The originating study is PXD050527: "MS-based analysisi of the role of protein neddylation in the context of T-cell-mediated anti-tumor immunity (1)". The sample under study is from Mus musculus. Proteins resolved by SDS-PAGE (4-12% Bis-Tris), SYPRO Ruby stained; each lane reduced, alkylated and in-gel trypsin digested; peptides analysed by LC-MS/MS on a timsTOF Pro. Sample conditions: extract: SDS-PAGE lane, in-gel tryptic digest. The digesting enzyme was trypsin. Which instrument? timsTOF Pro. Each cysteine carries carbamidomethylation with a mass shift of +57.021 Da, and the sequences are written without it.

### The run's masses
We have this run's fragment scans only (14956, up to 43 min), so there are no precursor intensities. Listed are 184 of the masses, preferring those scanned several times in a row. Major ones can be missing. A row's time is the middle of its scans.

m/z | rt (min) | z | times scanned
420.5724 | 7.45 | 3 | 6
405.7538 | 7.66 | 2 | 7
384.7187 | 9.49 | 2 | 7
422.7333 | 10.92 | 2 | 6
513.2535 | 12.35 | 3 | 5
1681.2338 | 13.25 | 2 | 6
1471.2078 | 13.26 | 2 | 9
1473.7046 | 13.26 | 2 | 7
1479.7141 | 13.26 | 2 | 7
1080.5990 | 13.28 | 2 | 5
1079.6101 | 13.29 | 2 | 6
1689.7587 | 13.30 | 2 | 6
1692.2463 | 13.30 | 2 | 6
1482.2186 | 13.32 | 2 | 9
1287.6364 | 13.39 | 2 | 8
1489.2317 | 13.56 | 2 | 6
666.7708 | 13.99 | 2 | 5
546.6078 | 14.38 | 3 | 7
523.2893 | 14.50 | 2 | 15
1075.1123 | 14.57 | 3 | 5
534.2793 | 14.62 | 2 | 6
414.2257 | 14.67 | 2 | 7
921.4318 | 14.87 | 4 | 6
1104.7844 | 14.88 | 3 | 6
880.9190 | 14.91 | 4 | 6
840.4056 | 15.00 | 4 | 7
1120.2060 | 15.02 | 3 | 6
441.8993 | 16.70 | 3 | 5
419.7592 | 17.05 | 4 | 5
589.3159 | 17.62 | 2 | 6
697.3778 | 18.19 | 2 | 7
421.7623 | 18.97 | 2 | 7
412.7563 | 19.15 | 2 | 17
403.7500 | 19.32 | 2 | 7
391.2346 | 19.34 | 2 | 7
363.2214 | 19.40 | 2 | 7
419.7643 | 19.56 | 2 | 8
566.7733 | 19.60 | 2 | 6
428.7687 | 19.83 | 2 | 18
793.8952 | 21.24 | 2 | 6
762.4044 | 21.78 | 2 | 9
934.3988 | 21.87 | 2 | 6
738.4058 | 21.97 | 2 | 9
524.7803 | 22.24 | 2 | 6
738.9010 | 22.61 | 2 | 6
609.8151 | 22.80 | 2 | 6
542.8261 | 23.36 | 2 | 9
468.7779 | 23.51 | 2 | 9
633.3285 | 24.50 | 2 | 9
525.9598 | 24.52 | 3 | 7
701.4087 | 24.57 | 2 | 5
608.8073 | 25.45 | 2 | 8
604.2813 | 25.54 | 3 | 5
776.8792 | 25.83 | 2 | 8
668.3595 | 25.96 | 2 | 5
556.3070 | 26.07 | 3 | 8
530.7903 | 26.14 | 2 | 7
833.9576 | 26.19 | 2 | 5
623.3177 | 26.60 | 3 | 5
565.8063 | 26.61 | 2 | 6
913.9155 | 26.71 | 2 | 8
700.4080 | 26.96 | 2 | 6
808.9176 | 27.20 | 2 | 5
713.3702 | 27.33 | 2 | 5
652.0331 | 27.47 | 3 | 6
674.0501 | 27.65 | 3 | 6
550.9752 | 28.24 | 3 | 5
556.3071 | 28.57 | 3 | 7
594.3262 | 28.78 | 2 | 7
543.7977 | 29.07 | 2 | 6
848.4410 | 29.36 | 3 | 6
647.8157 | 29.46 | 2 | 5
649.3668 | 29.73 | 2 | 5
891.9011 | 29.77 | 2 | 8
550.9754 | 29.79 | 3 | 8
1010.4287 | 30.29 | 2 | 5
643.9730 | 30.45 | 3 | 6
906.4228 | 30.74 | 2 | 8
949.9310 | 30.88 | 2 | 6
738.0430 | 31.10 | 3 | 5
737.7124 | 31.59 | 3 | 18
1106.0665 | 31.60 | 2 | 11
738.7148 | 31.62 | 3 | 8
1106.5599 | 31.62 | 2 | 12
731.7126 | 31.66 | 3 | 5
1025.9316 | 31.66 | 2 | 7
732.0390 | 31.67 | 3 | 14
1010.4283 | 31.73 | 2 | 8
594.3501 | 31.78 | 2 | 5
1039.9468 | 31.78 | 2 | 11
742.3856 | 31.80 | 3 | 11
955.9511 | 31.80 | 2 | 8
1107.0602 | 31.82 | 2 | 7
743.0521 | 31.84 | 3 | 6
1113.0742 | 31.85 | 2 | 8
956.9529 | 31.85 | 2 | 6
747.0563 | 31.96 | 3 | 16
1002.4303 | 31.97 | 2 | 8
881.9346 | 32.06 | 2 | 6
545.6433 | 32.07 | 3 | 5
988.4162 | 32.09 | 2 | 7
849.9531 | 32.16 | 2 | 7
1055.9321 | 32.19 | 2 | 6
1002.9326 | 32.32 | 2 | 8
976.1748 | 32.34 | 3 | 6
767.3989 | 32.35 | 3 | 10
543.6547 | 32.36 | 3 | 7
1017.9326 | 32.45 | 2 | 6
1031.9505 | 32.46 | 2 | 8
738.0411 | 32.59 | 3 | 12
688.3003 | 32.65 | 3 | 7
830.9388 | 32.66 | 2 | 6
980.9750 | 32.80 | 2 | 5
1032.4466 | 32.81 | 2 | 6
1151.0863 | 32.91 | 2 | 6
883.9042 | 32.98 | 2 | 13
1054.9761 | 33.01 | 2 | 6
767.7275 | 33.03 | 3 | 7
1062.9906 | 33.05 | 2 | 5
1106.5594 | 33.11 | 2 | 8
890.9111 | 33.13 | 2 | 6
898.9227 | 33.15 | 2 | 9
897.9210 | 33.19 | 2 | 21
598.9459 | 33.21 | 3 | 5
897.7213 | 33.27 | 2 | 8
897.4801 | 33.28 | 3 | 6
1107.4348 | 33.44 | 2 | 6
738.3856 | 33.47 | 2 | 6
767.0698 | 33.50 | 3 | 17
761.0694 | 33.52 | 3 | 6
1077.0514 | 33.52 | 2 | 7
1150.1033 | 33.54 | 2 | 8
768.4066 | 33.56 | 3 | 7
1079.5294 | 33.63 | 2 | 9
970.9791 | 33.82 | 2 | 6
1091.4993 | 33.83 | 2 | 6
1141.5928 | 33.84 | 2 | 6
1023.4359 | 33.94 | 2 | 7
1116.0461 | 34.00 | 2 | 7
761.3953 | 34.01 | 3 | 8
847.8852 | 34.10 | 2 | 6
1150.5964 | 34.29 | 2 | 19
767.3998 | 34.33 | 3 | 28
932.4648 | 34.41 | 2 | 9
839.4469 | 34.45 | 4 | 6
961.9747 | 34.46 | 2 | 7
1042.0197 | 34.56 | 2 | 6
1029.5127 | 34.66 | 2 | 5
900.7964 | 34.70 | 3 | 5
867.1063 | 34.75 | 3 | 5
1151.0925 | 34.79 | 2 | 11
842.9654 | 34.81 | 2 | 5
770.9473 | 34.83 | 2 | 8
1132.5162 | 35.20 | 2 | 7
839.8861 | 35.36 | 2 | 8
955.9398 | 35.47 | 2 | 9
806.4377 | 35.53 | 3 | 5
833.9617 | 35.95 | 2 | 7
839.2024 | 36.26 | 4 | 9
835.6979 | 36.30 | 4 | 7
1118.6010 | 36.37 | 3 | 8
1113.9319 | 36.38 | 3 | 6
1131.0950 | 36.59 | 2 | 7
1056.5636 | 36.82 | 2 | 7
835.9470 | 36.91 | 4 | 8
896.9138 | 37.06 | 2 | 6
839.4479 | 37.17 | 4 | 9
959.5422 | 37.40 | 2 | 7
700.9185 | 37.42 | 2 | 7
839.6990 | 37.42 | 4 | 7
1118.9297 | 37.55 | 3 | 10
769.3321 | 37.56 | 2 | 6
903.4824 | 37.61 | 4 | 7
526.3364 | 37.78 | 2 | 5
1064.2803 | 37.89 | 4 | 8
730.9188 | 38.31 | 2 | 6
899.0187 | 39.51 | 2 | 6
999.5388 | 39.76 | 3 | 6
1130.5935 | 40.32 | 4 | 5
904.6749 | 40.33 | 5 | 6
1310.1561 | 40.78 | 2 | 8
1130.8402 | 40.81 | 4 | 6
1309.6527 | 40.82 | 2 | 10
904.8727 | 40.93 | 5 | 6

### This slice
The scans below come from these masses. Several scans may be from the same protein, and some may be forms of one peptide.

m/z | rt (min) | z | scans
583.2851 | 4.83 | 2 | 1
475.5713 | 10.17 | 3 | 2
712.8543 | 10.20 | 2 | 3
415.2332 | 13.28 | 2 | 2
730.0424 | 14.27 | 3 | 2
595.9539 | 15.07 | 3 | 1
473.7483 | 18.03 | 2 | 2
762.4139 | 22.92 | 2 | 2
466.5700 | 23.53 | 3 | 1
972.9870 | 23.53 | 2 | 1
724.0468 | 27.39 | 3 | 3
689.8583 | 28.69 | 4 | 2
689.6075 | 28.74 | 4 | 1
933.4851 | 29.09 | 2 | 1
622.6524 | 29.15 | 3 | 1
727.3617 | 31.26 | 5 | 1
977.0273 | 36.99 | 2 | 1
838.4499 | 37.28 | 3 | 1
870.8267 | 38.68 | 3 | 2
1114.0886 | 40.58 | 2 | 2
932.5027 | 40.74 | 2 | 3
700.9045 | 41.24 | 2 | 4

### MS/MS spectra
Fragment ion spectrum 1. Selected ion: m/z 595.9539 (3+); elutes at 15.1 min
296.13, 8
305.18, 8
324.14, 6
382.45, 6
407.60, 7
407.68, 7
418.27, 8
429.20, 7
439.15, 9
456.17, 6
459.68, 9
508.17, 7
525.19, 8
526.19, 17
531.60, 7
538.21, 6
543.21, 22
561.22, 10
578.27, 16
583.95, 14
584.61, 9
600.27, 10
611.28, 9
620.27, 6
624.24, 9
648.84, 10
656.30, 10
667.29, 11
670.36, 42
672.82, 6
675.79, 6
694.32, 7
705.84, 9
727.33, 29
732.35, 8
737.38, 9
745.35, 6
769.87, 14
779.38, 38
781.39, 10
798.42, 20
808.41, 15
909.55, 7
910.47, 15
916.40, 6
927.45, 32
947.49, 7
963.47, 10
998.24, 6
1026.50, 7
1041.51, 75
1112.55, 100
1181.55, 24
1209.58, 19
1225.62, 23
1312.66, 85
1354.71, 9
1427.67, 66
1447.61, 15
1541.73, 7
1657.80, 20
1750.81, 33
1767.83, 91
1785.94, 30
Best match: QTEDSLANEQDHLASK (prob. 0.99)
Protein: Kinectin (Ktn1, Q61595)
Fragment assignments:
y10	1112.55
y12	1312.66
y9	1041.51
y13	1427.67
y6	670.36
y8	927.45
b7-H2O	727.33
y11	1225.62
b5-H2O	543.21
y15	1657.80
y7	798.42
y14-H2O(2+)	769.87
y7-NH3	781.39
b5	561.22
b6-H2O	656.30
y13-NH3(2+)	705.84
y3	305.18
y4	418.27
b4-H2O	456.17
b12-H2O(2+)	675.79
b7	745.35

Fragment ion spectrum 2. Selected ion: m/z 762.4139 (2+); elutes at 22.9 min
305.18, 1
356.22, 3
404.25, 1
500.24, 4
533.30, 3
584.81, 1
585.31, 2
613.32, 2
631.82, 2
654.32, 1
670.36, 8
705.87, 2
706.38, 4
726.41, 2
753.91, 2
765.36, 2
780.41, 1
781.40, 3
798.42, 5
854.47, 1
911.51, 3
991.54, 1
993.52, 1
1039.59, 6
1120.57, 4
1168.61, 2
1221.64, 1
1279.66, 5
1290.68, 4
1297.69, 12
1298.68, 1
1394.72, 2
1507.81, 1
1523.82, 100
Best match: LLEEQLQHEVASK (prob. 0.99)
Protein: Kinectin (Ktn1, Q61595)
Fragment assignments:
precursor	1523.82
y6	670.36
y7	798.42
b9	1120.57
int LEEQ	500.24
b11	1290.68
y5	533.30
y8	911.51
b3	356.22
y7-NH3	781.40
y10	1168.61
b5	613.32
precursor-NH3(2+)	753.91
y12(2+)	705.87
b6	726.41
y3	305.18
y4	404.25
y7-H2O	780.41
y10(2+)	584.81
b7	854.47

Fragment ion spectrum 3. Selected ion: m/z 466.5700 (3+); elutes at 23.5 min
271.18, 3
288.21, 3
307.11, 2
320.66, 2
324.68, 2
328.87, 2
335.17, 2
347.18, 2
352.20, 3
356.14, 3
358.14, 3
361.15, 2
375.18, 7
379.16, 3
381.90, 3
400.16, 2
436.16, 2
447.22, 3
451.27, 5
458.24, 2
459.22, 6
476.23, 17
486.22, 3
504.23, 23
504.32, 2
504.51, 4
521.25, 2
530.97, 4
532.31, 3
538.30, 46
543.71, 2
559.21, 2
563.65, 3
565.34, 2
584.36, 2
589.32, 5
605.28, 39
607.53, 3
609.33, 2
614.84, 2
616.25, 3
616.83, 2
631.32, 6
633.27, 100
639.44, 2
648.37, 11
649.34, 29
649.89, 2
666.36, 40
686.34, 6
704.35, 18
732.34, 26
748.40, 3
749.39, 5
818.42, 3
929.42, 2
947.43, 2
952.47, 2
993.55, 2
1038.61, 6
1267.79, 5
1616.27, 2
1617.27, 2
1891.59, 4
Best match: RW(diox)EEVQSYIR (prob. 0.90)
Protein: Kinectin (Ktn1, Q61595)
Fragment assignments:
b4	633.27
y4	538.30
y5	666.36
a4	605.28
y5-NH3	649.34
b5	732.34
b3	504.23
a5	704.35
a3	476.23
b2	375.18
y3	451.27
int QSY	379.16
y2-NH3	271.18
y2	288.21
y6-NH3	748.40
b3-H2O	486.22
y5-H2O(2+)	324.68
a2	347.18
b7	947.43
b7-H2O	929.42
int QSY-H2O	361.15

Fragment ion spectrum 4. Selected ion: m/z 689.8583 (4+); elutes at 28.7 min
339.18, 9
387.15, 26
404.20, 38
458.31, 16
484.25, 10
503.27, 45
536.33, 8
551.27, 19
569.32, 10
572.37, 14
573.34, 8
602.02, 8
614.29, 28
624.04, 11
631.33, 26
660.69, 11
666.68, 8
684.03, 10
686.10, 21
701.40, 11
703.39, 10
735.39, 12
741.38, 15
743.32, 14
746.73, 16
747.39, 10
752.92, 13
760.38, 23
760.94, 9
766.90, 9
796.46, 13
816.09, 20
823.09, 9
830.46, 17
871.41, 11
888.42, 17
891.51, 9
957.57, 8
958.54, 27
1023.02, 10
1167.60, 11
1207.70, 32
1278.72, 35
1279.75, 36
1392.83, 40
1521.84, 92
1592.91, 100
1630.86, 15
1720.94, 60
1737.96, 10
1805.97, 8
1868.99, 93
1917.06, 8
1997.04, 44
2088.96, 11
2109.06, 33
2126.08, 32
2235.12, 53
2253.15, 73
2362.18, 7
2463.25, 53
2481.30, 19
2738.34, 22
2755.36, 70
Best match: FQQVQEQM(ox)EAEIAHLKQENGILR at M+1 (prob. 0.95)
Protein: Kinectin (Ktn1, Q61595)
Fragment assignments:
y19	2253.15
y15	1720.94
y21-NH3	2463.25
y19-H2O	2235.12
b4	503.27
b3	404.20
y11	1278.72
y10	1207.70
b5-NH3	614.29
b5	631.33
b6	760.38
b7	888.42
y4	458.31
y14(2+)	796.46
y20-H2O(2+)	1167.60
b7-NH3	871.41
y6	701.40
y13(2+)	760.94
y8	957.57

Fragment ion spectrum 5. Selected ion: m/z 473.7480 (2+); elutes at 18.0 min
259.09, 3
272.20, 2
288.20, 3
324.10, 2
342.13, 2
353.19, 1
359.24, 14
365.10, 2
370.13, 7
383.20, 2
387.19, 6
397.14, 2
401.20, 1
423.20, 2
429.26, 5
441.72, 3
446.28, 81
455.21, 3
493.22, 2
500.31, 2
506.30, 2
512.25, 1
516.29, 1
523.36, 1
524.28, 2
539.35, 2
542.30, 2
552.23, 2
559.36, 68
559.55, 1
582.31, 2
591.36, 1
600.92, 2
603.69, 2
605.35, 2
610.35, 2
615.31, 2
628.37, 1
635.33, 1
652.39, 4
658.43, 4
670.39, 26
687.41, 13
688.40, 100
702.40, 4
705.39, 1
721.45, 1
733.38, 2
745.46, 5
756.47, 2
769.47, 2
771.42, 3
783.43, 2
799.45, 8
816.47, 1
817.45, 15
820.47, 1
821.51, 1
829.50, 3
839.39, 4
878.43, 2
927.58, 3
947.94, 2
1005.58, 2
Best match: EEELSAIR (prob. 0.99)
Protein: Kinectin (Ktn1, Q61595) (or a close relative)
Fragment assignments:
y6	688.40
y4	446.28
y5	559.36
y6-H2O	670.39
y7	817.45
y3	359.24
b3-H2O	370.13
b2	259.09
y2	288.20

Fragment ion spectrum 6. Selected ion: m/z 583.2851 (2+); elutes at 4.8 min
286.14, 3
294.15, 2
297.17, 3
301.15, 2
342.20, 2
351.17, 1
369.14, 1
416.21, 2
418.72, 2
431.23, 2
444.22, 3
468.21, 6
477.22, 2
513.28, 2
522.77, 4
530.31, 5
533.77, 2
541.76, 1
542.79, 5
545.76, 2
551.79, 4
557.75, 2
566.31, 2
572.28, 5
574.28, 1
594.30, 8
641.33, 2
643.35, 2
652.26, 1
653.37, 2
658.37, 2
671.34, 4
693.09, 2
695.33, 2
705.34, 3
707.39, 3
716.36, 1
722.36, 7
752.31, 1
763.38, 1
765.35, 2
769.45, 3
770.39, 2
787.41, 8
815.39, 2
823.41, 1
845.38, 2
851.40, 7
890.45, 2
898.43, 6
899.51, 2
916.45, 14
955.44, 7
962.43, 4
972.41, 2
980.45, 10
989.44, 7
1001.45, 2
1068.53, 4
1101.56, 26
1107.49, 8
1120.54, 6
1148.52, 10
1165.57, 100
Best match: GKEEQVNSM(ox)K (prob. 0.99)
Protein: Kinectin (Ktn1, Q61595)
Fragment assignments:
precursor	1165.57
y8-CH4SO	916.45
y8	980.45
y5	594.30
y7-CH4SO	787.41
y6	722.36
y7	851.40
b5	572.28
b6	671.34
y8-H2O	962.43
b4	444.22
y6-NH3	705.34
b9-H2O	1001.45
a6	643.35
y9-H2O(2+)	545.76
y4-CH4SO	431.23
y2	294.15
y4-H2O	477.22
precursor-H2O(2+)	574.28

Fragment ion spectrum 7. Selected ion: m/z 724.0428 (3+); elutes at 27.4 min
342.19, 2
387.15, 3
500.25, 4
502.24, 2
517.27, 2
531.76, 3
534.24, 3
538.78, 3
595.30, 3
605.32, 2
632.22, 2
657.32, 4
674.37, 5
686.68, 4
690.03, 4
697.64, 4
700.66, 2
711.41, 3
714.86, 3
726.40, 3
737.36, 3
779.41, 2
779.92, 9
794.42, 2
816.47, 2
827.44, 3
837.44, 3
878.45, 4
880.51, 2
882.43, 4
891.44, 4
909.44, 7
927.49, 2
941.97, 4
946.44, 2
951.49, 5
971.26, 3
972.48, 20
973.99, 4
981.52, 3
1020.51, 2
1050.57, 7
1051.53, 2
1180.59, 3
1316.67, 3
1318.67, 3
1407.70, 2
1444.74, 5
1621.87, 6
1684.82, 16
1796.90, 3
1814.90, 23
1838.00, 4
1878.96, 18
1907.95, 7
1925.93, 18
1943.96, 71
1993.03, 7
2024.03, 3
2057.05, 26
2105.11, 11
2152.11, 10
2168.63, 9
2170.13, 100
Relative to scan 2, this peptide measures about 646.29 Da heavier. Shifted by that mass: that scan's y3 to 951.49 (y8 here), y4 to 1050.57 (y9 here), y6 to 1316.67 (y11 here), y7 to 1444.74 (y12 here), y10 to 1814.90 (y15 here).
Best match: LLEEQLQHEVASKM(ox)EELK (prob. 0.99)
Protein: Kinectin (Ktn1, Q61595)
Fragment assignments:
precursor	2170.13
y16	1943.96
y17	2057.05
y15	1814.90
y16(2+)	972.48
y9	1050.57
y14-CH4SO	1621.87
y12	1444.74
y8	951.49
y11	1316.67
y15-H2O	1796.90
int EEQ	387.15
b7-NH3	837.44
b17	2024.03
y9-NH3(2+)	517.27
y17-NH3(2+)	1020.51
y13(2+)	779.41

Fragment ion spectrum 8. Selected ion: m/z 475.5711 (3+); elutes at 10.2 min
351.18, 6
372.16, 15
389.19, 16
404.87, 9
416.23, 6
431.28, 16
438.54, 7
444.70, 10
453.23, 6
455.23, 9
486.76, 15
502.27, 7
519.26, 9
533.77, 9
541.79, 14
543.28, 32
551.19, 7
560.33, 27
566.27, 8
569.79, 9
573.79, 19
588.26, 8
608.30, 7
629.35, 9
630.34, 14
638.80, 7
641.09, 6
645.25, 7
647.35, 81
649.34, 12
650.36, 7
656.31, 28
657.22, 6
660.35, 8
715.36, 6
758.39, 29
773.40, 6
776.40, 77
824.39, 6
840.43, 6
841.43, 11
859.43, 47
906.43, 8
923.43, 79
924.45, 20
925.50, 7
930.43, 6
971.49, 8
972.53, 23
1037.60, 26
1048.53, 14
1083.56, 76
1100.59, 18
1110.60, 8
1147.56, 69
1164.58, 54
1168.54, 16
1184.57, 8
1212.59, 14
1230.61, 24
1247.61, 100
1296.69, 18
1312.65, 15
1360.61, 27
Best match: LM(ox)QLM(ox)ESEQKR (prob. 0.99)
Protein: Kinectin (Ktn1, Q61595)
Fragment assignments:
y10-CH4SO	1247.61
y5	647.35
y7	923.43
y6	776.40
y9-NH3	1147.56
y9	1164.58
y7-CH4SO	859.43
y6-H2O	758.39
y10(2+)	656.31
y4	560.33
y9-H2O(2+)	573.79
y9-CH4SO	1100.59
b3	389.19
y3	431.28
b3-NH3	372.16
b4	502.27
b8-CH4SO	930.43

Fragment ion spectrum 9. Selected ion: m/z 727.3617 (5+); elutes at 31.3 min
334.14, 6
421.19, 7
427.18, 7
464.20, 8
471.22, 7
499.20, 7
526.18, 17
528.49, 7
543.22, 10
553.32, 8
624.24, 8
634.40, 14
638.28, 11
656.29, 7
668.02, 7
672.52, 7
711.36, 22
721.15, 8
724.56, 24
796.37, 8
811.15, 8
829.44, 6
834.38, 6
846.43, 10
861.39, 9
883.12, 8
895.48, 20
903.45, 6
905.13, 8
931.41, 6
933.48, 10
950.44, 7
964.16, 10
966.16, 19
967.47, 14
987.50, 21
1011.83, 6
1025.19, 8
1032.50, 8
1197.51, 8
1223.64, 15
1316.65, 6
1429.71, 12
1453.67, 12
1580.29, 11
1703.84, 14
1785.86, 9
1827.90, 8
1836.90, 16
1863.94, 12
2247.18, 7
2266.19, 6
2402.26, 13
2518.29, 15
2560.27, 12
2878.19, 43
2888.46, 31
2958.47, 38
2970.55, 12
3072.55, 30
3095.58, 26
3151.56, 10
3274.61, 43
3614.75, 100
Relative to scan 1, the neutral mass is about 1846.93 Da heavier. Moved by the same mass: scan 1's y9 to 2888.46 (y24 here), y11 to 3072.55 (y26 here), y13 to 3274.61 (y28 here).
Best match: QTEDSLANEQDHLASKEEELKDVQNM(ox)NFLLK (prob. 0.90)
Protein: Kinectin (Ktn1, Q61595)
Fragment assignments:
y28	3274.61
y24	2888.46
y26	3072.55
y27-CH4SO	3095.58
y7	895.48
y5	634.40
y20	2402.26
y27(2+)	1580.29
y15(2+)	933.48
b5-H2O	543.22
b6-H2O	656.29
y19-H2O	2247.18

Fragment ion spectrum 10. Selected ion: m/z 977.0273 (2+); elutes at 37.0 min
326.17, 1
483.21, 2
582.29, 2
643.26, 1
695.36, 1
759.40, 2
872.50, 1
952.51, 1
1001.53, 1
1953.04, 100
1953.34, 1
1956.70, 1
Best match: (pyro)-QEIEVLKEEIGNAQLEK (prob. 0.90)
Protein: Kinectin (Ktn1, Q61595)
Fragment assignments:
b5	582.29
b4	483.21
y7	759.40
b6	695.36
a3	326.17
y8	872.50
b8	952.51
y9	1001.53

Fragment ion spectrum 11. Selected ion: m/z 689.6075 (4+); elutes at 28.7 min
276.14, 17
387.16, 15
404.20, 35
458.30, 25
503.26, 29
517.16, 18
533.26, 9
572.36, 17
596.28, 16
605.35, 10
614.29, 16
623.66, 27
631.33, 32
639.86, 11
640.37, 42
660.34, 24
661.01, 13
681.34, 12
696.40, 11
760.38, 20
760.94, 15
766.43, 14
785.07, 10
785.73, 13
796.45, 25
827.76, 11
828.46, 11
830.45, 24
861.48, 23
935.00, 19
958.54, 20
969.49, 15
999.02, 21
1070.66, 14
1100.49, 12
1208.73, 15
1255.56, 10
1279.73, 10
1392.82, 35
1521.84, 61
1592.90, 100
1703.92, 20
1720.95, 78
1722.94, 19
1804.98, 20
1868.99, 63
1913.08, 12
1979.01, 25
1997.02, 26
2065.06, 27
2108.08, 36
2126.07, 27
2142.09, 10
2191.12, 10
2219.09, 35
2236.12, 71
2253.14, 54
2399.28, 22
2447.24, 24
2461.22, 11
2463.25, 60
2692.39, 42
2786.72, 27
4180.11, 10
Best match: FQQVQEQM(ox)EAEIAHLKQENGILR (prob. 0.99)
Protein: Kinectin (Ktn1, Q61595)
Fragment assignments:
y15	1720.95
y19-NH3	2236.12
y21-NH3	2463.25
y19	2253.14
y18-NH3	2108.08
b3	404.20
b5	631.33
b4	503.26
y17-NH3	1979.01
y14(2+)	796.45
y4	458.30
b6	760.38
y15-NH3	1703.92
b2	276.14
y5	572.36
b5-NH3	614.29
y13(2+)	760.94
b3-NH3	387.16
y9	1070.66
y11(2+)	639.86
y12(2+)	696.40

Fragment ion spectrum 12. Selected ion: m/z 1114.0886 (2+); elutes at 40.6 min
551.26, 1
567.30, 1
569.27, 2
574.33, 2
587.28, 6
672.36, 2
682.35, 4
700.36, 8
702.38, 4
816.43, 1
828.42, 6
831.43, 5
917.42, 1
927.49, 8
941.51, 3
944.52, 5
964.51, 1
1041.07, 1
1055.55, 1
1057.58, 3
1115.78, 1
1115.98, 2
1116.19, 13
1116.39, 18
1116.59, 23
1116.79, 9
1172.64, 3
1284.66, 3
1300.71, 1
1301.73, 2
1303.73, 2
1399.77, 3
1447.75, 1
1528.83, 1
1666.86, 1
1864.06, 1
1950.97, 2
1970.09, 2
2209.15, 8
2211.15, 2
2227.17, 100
Best match: EESLQIQVQDILEQNEALK (prob. 0.99)
Protein: Kinectin (Ktn1, Q61595)
Fragment assignments:
precursor	2227.17
b8	927.49
b6	700.36
b5	587.28
b7	828.42
y7	831.43
y8	944.52
b6-H2O	682.35
y6	702.38
y10	1172.64
y9	1057.58
y12	1399.77
b5-H2O	569.27
b17-NH3	1950.97
y5	574.33
y18-NH3(2+)	1041.07
b9	1055.55
y11	1300.71
y16-H2O	1864.06

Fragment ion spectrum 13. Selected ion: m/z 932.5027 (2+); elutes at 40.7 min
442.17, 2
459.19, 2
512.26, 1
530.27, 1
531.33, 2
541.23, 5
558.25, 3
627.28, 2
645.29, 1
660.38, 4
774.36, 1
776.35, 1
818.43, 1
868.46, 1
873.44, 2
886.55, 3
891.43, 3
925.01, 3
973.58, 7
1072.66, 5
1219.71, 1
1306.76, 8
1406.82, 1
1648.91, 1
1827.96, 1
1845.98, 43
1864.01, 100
Best match: QSDQVSFVSLIEDLKR (prob. 0.99)
Protein: Kinectin (Ktn1, Q61595)
Fragment assignments:
precursor	1864.01
y11	1306.76
y8	973.58
y9	1072.66
b5-NH3	541.23
y5	660.38
b5	558.25
b8	891.43
y7	886.55
b4	459.19
b8-H2O	873.44
b4-NH3	442.17
b6-H2O	627.28
y4	531.33
b6	645.29
b7-H2O	774.36
y15(2+)	868.46
a5	530.27
y10	1219.71
y14	1648.91

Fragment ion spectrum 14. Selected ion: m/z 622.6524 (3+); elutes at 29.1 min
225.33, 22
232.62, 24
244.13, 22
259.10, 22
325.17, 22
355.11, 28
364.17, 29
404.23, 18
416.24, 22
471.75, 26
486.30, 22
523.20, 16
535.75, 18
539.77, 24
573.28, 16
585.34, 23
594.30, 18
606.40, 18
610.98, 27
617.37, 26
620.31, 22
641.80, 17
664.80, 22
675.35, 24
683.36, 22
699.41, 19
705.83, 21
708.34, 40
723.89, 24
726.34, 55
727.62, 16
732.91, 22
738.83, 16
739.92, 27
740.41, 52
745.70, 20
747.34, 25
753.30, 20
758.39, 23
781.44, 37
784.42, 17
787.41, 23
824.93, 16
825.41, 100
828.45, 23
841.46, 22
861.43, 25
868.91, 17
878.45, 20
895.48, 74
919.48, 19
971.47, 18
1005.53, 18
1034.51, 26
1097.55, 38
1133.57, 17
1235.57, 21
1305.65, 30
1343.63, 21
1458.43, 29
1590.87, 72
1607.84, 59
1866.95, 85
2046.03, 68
Best match: EEELKDVQNM(ox)NFLLK (prob. 0.90)
Protein: Kinectin (Ktn1, Q61595)
Fragment assignments:
b7-H2O	825.41
y7	895.48
y13	1607.84
b6-H2O	726.34
y6	781.44
y12(2+)	739.92
y5-NH3	617.37
b12(2+)	747.34
b11-H2O(2+)	664.80
y11(2+)	683.36
b2	259.10
y7-NH3	878.45
b8	971.47
b12-NH3(2+)	738.83
int NM(ox)NF	523.20

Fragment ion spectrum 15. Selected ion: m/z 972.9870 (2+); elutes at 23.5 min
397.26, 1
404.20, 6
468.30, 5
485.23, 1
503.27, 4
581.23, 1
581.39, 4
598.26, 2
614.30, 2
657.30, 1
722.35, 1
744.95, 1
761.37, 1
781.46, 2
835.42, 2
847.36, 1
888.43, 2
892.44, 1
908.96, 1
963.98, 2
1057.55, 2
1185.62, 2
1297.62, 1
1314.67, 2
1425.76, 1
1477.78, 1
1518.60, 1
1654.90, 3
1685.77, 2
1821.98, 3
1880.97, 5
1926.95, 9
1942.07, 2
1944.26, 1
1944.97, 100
Best match: FQQVQEQM(ox)EAEIAHLK (prob. 0.99)
Protein: Kinectin (Ktn1, Q61595)
Fragment assignments:
precursor	1944.97
b3	404.20
y4	468.30
b4	503.27
y5	581.39
b5-NH3	614.30
y10	1185.62
y9	1057.55
b14	1685.77
y14(2+)	835.42
b7	888.43
y11	1314.67
precursor-H2O(2+)	963.98
y7	781.46
y3	397.26
y11-NH3	1297.62
y13-CH4SO	1477.78

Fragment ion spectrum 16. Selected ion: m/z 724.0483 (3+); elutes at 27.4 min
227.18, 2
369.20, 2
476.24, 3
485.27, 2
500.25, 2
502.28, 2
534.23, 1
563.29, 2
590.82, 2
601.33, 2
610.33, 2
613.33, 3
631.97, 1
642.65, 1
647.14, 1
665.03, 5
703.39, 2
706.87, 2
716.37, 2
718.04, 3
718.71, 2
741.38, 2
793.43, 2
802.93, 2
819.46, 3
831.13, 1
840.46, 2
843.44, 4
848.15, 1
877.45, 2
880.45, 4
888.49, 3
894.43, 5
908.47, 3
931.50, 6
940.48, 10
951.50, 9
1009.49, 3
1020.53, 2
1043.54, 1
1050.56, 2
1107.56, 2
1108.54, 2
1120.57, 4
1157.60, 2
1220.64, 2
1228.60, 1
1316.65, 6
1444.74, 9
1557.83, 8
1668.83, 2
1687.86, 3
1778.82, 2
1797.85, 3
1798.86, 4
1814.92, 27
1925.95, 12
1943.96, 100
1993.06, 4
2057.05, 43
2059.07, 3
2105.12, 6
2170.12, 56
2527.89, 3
The same precursor as scan 7 and at about the same time. Recurring here: scan 7's y8, y9, y11, y12, y15, y16 and y17.
Best match: LLEEQLQHEVASKM(ox)EELK (prob. 0.99)
Protein: Kinectin (Ktn1, Q61595)
Fragment assignments:
y16	1943.96
precursor	2170.12
y17	2057.05
y15	1814.92
y16-H2O	1925.95
y12	1444.74
y8	951.50
y13	1557.83
y11	1316.65
y7	880.45
y14(2+)	843.44
y17-CH4SO	1993.06
y15-NH3 13C	1798.86
b9	1120.57
precursor-H2O(3+)	718.04
y15-NH3	1797.85
y8(2+)	476.24
b5	613.33
y9	1050.56
y14-NH3	1668.83
b10(2+)	610.33
y6	793.43
b2	227.18
b4	485.27
y17-NH3(2+)	1020.53
b10-H2O(2+)	601.33

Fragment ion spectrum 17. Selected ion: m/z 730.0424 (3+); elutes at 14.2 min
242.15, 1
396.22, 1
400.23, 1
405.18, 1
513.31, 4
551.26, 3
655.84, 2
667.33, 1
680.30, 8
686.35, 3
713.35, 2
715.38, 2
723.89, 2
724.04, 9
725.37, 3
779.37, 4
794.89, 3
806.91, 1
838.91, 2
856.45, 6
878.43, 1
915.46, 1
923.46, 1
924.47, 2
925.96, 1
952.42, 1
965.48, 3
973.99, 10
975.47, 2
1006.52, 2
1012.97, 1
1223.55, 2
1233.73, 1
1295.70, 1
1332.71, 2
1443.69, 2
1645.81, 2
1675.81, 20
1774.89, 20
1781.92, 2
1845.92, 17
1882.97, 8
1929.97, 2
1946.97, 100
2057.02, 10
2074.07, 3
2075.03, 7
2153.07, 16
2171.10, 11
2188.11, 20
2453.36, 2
Best match: LQTAVSQQPNKDVVEQM(ox)EK (prob. 0.99)
Protein: Kinectin (Ktn1, Q61595)
Fragment assignments:
y17	1946.97
y14	1675.81
y15	1774.89
precursor	2188.11
y16	1845.92
y17(2+)	973.99
y18-H2O	2057.02
precursor-H2O(3+)	724.04
y5	680.30
y17-CH4SO	1882.97
y18	2075.03
b8	856.45
y6	779.37
b5	513.31
y13(2+)	794.89
y17-NH3(2+)	965.48
y4	551.26
y16-CH4SO	1781.92
y12-NH3	1443.69
b12(2+)	655.84
y7	878.43
y16(2+)	923.46
y3-H2O	405.18
b2	242.15
int QTAV	400.23

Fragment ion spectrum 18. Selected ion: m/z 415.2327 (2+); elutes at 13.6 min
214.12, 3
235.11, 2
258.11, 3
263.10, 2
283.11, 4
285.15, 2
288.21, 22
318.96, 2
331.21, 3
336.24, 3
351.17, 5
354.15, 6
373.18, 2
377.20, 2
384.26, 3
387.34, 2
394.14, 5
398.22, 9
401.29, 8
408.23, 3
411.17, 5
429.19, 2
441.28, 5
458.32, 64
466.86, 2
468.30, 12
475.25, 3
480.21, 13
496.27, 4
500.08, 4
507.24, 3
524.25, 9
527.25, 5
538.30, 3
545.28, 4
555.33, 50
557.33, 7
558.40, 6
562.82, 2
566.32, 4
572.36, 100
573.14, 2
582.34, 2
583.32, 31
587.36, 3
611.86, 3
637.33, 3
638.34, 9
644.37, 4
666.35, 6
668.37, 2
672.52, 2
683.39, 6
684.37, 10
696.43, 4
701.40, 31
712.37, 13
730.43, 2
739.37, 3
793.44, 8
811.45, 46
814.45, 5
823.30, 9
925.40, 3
Best match: QENGILR (prob. 0.99)
Protein: Kinectin (Ktn1, Q61595) (or a close relative)
Fragment assignments:
y5	572.36
y4	458.32
y5-NH3	555.33
y6	701.40
y2	288.21
y6-NH3	684.37
b5-H2O	524.25
y3	401.29
b3-H2O	354.15
y6-H2O	683.39
y4-NH3	441.28
b4-H2O	411.17
y3-NH3	384.26
b2	258.11
b6-H2O	637.33

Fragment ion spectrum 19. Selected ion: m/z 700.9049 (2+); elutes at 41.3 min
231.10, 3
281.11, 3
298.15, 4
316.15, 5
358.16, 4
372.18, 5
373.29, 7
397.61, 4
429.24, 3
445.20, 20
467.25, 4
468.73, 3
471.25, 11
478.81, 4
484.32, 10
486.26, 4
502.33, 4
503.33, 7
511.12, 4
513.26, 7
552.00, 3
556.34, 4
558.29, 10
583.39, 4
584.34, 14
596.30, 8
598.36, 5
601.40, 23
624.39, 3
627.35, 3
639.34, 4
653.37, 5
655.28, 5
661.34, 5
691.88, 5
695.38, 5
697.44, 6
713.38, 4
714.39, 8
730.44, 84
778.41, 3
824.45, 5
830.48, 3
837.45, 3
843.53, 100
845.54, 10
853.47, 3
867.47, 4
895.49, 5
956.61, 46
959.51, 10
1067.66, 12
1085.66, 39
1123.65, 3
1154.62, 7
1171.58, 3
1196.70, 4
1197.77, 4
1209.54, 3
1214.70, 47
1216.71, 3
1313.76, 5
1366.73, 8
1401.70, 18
Best match: SVEELLEVELLK (prob. 0.99)
Protein: Kinectin (Ktn1, Q61595)
Fragment assignments:
y7	843.53
y6	730.44
y10	1214.70
y8	956.61
y9	1085.66
y5	601.40
b4	445.20
y9-H2O	1067.66
int VEEL	471.25
y4-H2O	484.32
b5	558.29
y3	373.29
b3	316.15
int EEL	372.18
b6-H2O	653.37
y11	1313.76
y10-H2O	1196.70
y5-H2O	583.39
y8(2+)	478.81
y4	502.33

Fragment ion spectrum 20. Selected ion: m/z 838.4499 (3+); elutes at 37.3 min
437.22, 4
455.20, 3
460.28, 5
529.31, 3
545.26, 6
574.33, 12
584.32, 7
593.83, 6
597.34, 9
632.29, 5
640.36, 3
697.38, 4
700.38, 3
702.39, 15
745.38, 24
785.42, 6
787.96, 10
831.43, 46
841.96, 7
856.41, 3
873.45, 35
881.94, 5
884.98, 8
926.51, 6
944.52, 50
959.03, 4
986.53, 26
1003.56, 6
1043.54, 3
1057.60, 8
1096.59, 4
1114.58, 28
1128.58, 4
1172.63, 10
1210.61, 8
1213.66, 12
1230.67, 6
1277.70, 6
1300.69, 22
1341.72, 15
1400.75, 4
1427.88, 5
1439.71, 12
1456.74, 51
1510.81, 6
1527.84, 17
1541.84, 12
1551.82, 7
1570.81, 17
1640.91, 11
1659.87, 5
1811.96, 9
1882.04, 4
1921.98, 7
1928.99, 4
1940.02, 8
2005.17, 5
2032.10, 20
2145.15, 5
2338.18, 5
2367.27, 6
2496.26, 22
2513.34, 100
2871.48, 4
Compared with scan 12, this peptide measures about 286.17 Da heavier. Recurring here: scan 12's y5, y6, y7, y8, y9, y10 and y11. Shifted by that mass: scan 12's b5 to 873.45 (b8 here), b6 to 986.53 (b9 here), b7 to 1114.58 (b10 here), b8 to 1213.66 (b11 here), b9 to 1341.72 (b12 here).
Best match: ASKEESLQIQVQDILEQNEALK (prob. 0.99)
Protein: Kinectin (Ktn1, Q61595)
Fragment assignments:
precursor	2513.34
b13	1456.74
y8	944.52
y7	831.43
b8	873.45
b10	1114.58
b9	986.53
b7	745.38
y11	1300.69
y13	1527.84
b12	1341.72
y6	702.39
b11	1213.66
b13-NH3	1439.71
y5	574.33
y14	1640.91
y10	1172.63
b16	1811.96
y9	1057.60
y15(2+)	884.98
b17	1940.02
b14-H2O	1551.82
b15(2+)	841.96
b17-H2O	1921.98
y13-NH3	1510.81
b14(2+)	785.42
b5	545.26
b21	2367.27
y8-H2O	926.51
b6	632.29
y4	460.28
b10-H2O	1096.59
b8(2+)	437.22
y16	1882.04
y9(2+)	529.31
b8-NH3	856.41
y12(2+)	700.38

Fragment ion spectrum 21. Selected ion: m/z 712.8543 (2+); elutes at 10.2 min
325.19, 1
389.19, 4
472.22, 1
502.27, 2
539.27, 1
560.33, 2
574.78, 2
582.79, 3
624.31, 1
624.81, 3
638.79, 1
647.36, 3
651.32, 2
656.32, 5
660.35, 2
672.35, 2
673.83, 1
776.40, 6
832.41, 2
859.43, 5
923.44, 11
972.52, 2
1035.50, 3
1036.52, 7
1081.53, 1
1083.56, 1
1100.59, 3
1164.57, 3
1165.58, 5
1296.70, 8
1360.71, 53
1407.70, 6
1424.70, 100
The same neutral mass as scan 8, in a different charge state and at about the same time. Shared peaks include scan 8's b3, b4, y4, y5, y6, y7, y9 and y10(2+).
Best match: LM(ox)QLM(ox)ESEQKR (prob. 0.99)
Protein: Kinectin (Ktn1, Q61595)
Fragment assignments:
precursor	1424.70
y7	923.44
y8	1036.52
y6	776.40
y10(2+)	656.32
y7-CH4SO	859.43
b3	389.19
y5	647.36
y9	1164.57
y9(2+)	582.79
y8-CH4SO	972.52
b4	502.27
y4	560.33
y10-CH4SO(2+)	624.31
b3-CH4SO	325.19

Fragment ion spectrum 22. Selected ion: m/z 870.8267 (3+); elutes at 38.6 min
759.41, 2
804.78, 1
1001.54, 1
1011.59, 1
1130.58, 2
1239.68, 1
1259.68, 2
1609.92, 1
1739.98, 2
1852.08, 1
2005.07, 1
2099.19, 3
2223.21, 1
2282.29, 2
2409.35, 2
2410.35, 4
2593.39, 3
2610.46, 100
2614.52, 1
Best match: TVQALKQEIEVLKEEIGNAQLEK (prob. 0.90)
Protein: Kinectin (Ktn1, Q61595)
Fragment assignments:
precursor	2610.46
y21	2410.35
y10	1130.58
y20	2282.29
y7	759.41
y9	1001.54
b9	1011.59
b16	1852.08

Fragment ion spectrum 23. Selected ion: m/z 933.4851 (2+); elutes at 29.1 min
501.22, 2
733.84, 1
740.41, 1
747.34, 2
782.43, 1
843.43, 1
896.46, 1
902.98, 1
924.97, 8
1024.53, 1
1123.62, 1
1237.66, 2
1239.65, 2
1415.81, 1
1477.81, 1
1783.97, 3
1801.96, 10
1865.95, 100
Best match: EEELKDVQNM(ox)NFLLK (prob. 0.60)
Protein: Kinectin (Ktn1, Q61595), if the peptide is right
Fragment assignments:
b12(2+)	747.34
b4	501.22
b7	843.43

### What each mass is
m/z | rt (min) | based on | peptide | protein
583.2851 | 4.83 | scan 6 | GKEEQVNSM(ox)K | Ktn1
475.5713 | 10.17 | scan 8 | LM(ox)QLM(ox)ESEQKR | Ktn1
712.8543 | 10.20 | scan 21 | LM(ox)QLM(ox)ESEQKR | Ktn1
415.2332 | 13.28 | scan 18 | QENGILR | Ktn1 (or a close relative)
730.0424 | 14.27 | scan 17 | LQTAVSQQPNKDVVEQM(ox)EK | Ktn1
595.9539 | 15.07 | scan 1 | QTEDSLANEQDHLASK | Ktn1
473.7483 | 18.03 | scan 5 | EEELSAIR | Ktn1 (or a close relative)
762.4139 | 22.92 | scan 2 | LLEEQLQHEVASK | Ktn1
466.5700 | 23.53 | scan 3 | RW(diox)EEVQSYIR | Ktn1
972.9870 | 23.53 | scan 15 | FQQVQEQM(ox)EAEIAHLK | Ktn1
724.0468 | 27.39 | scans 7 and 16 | LLEEQLQHEVASKM(ox)EELK | Ktn1
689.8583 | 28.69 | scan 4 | FQQVQEQM(ox)EAEIAHLKQENGILR at M+1 | Ktn1
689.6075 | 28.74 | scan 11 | FQQVQEQM(ox)EAEIAHLKQENGILR | Ktn1
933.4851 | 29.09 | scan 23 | EEELKDVQNM(ox)NFLLK (uncertain) | Ktn1, if the peptide is right
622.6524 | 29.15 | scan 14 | EEELKDVQNM(ox)NFLLK | Ktn1
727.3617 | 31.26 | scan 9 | QTEDSLANEQDHLASKEEELKDVQNM(ox)NFLLK | Ktn1
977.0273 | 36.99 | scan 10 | (pyro)-QEIEVLKEEIGNAQLEK | Ktn1
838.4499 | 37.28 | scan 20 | ASKEESLQIQVQDILEQNEALK | Ktn1
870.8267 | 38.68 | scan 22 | TVQALKQEIEVLKEEIGNAQLEK | Ktn1
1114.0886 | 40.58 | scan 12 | EESLQIQVQDILEQNEALK | Ktn1
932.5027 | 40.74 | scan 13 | QSDQVSFVSLIEDLKR | Ktn1
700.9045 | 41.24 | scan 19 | SVEELLEVELLK | Ktn1

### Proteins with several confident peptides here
- Scans 1, 2, 3, 4, 5, 6, 7, 8, 9, 10, 11, 12, 13, 14, 15, 16, 17, 18, 19, 20, 21 and 22: 19 peptides of Kinectin (Ktn1, Q61595). These scans cover residues 411-433, 499-508, 553-585, 621-651, 687-704, 720-738, 765-772, 789-804, 815-826, 833-855 and 874-883 of its 1327 residues. 2 of the peptides could also come from a close relative. Scan 23 may belong here too.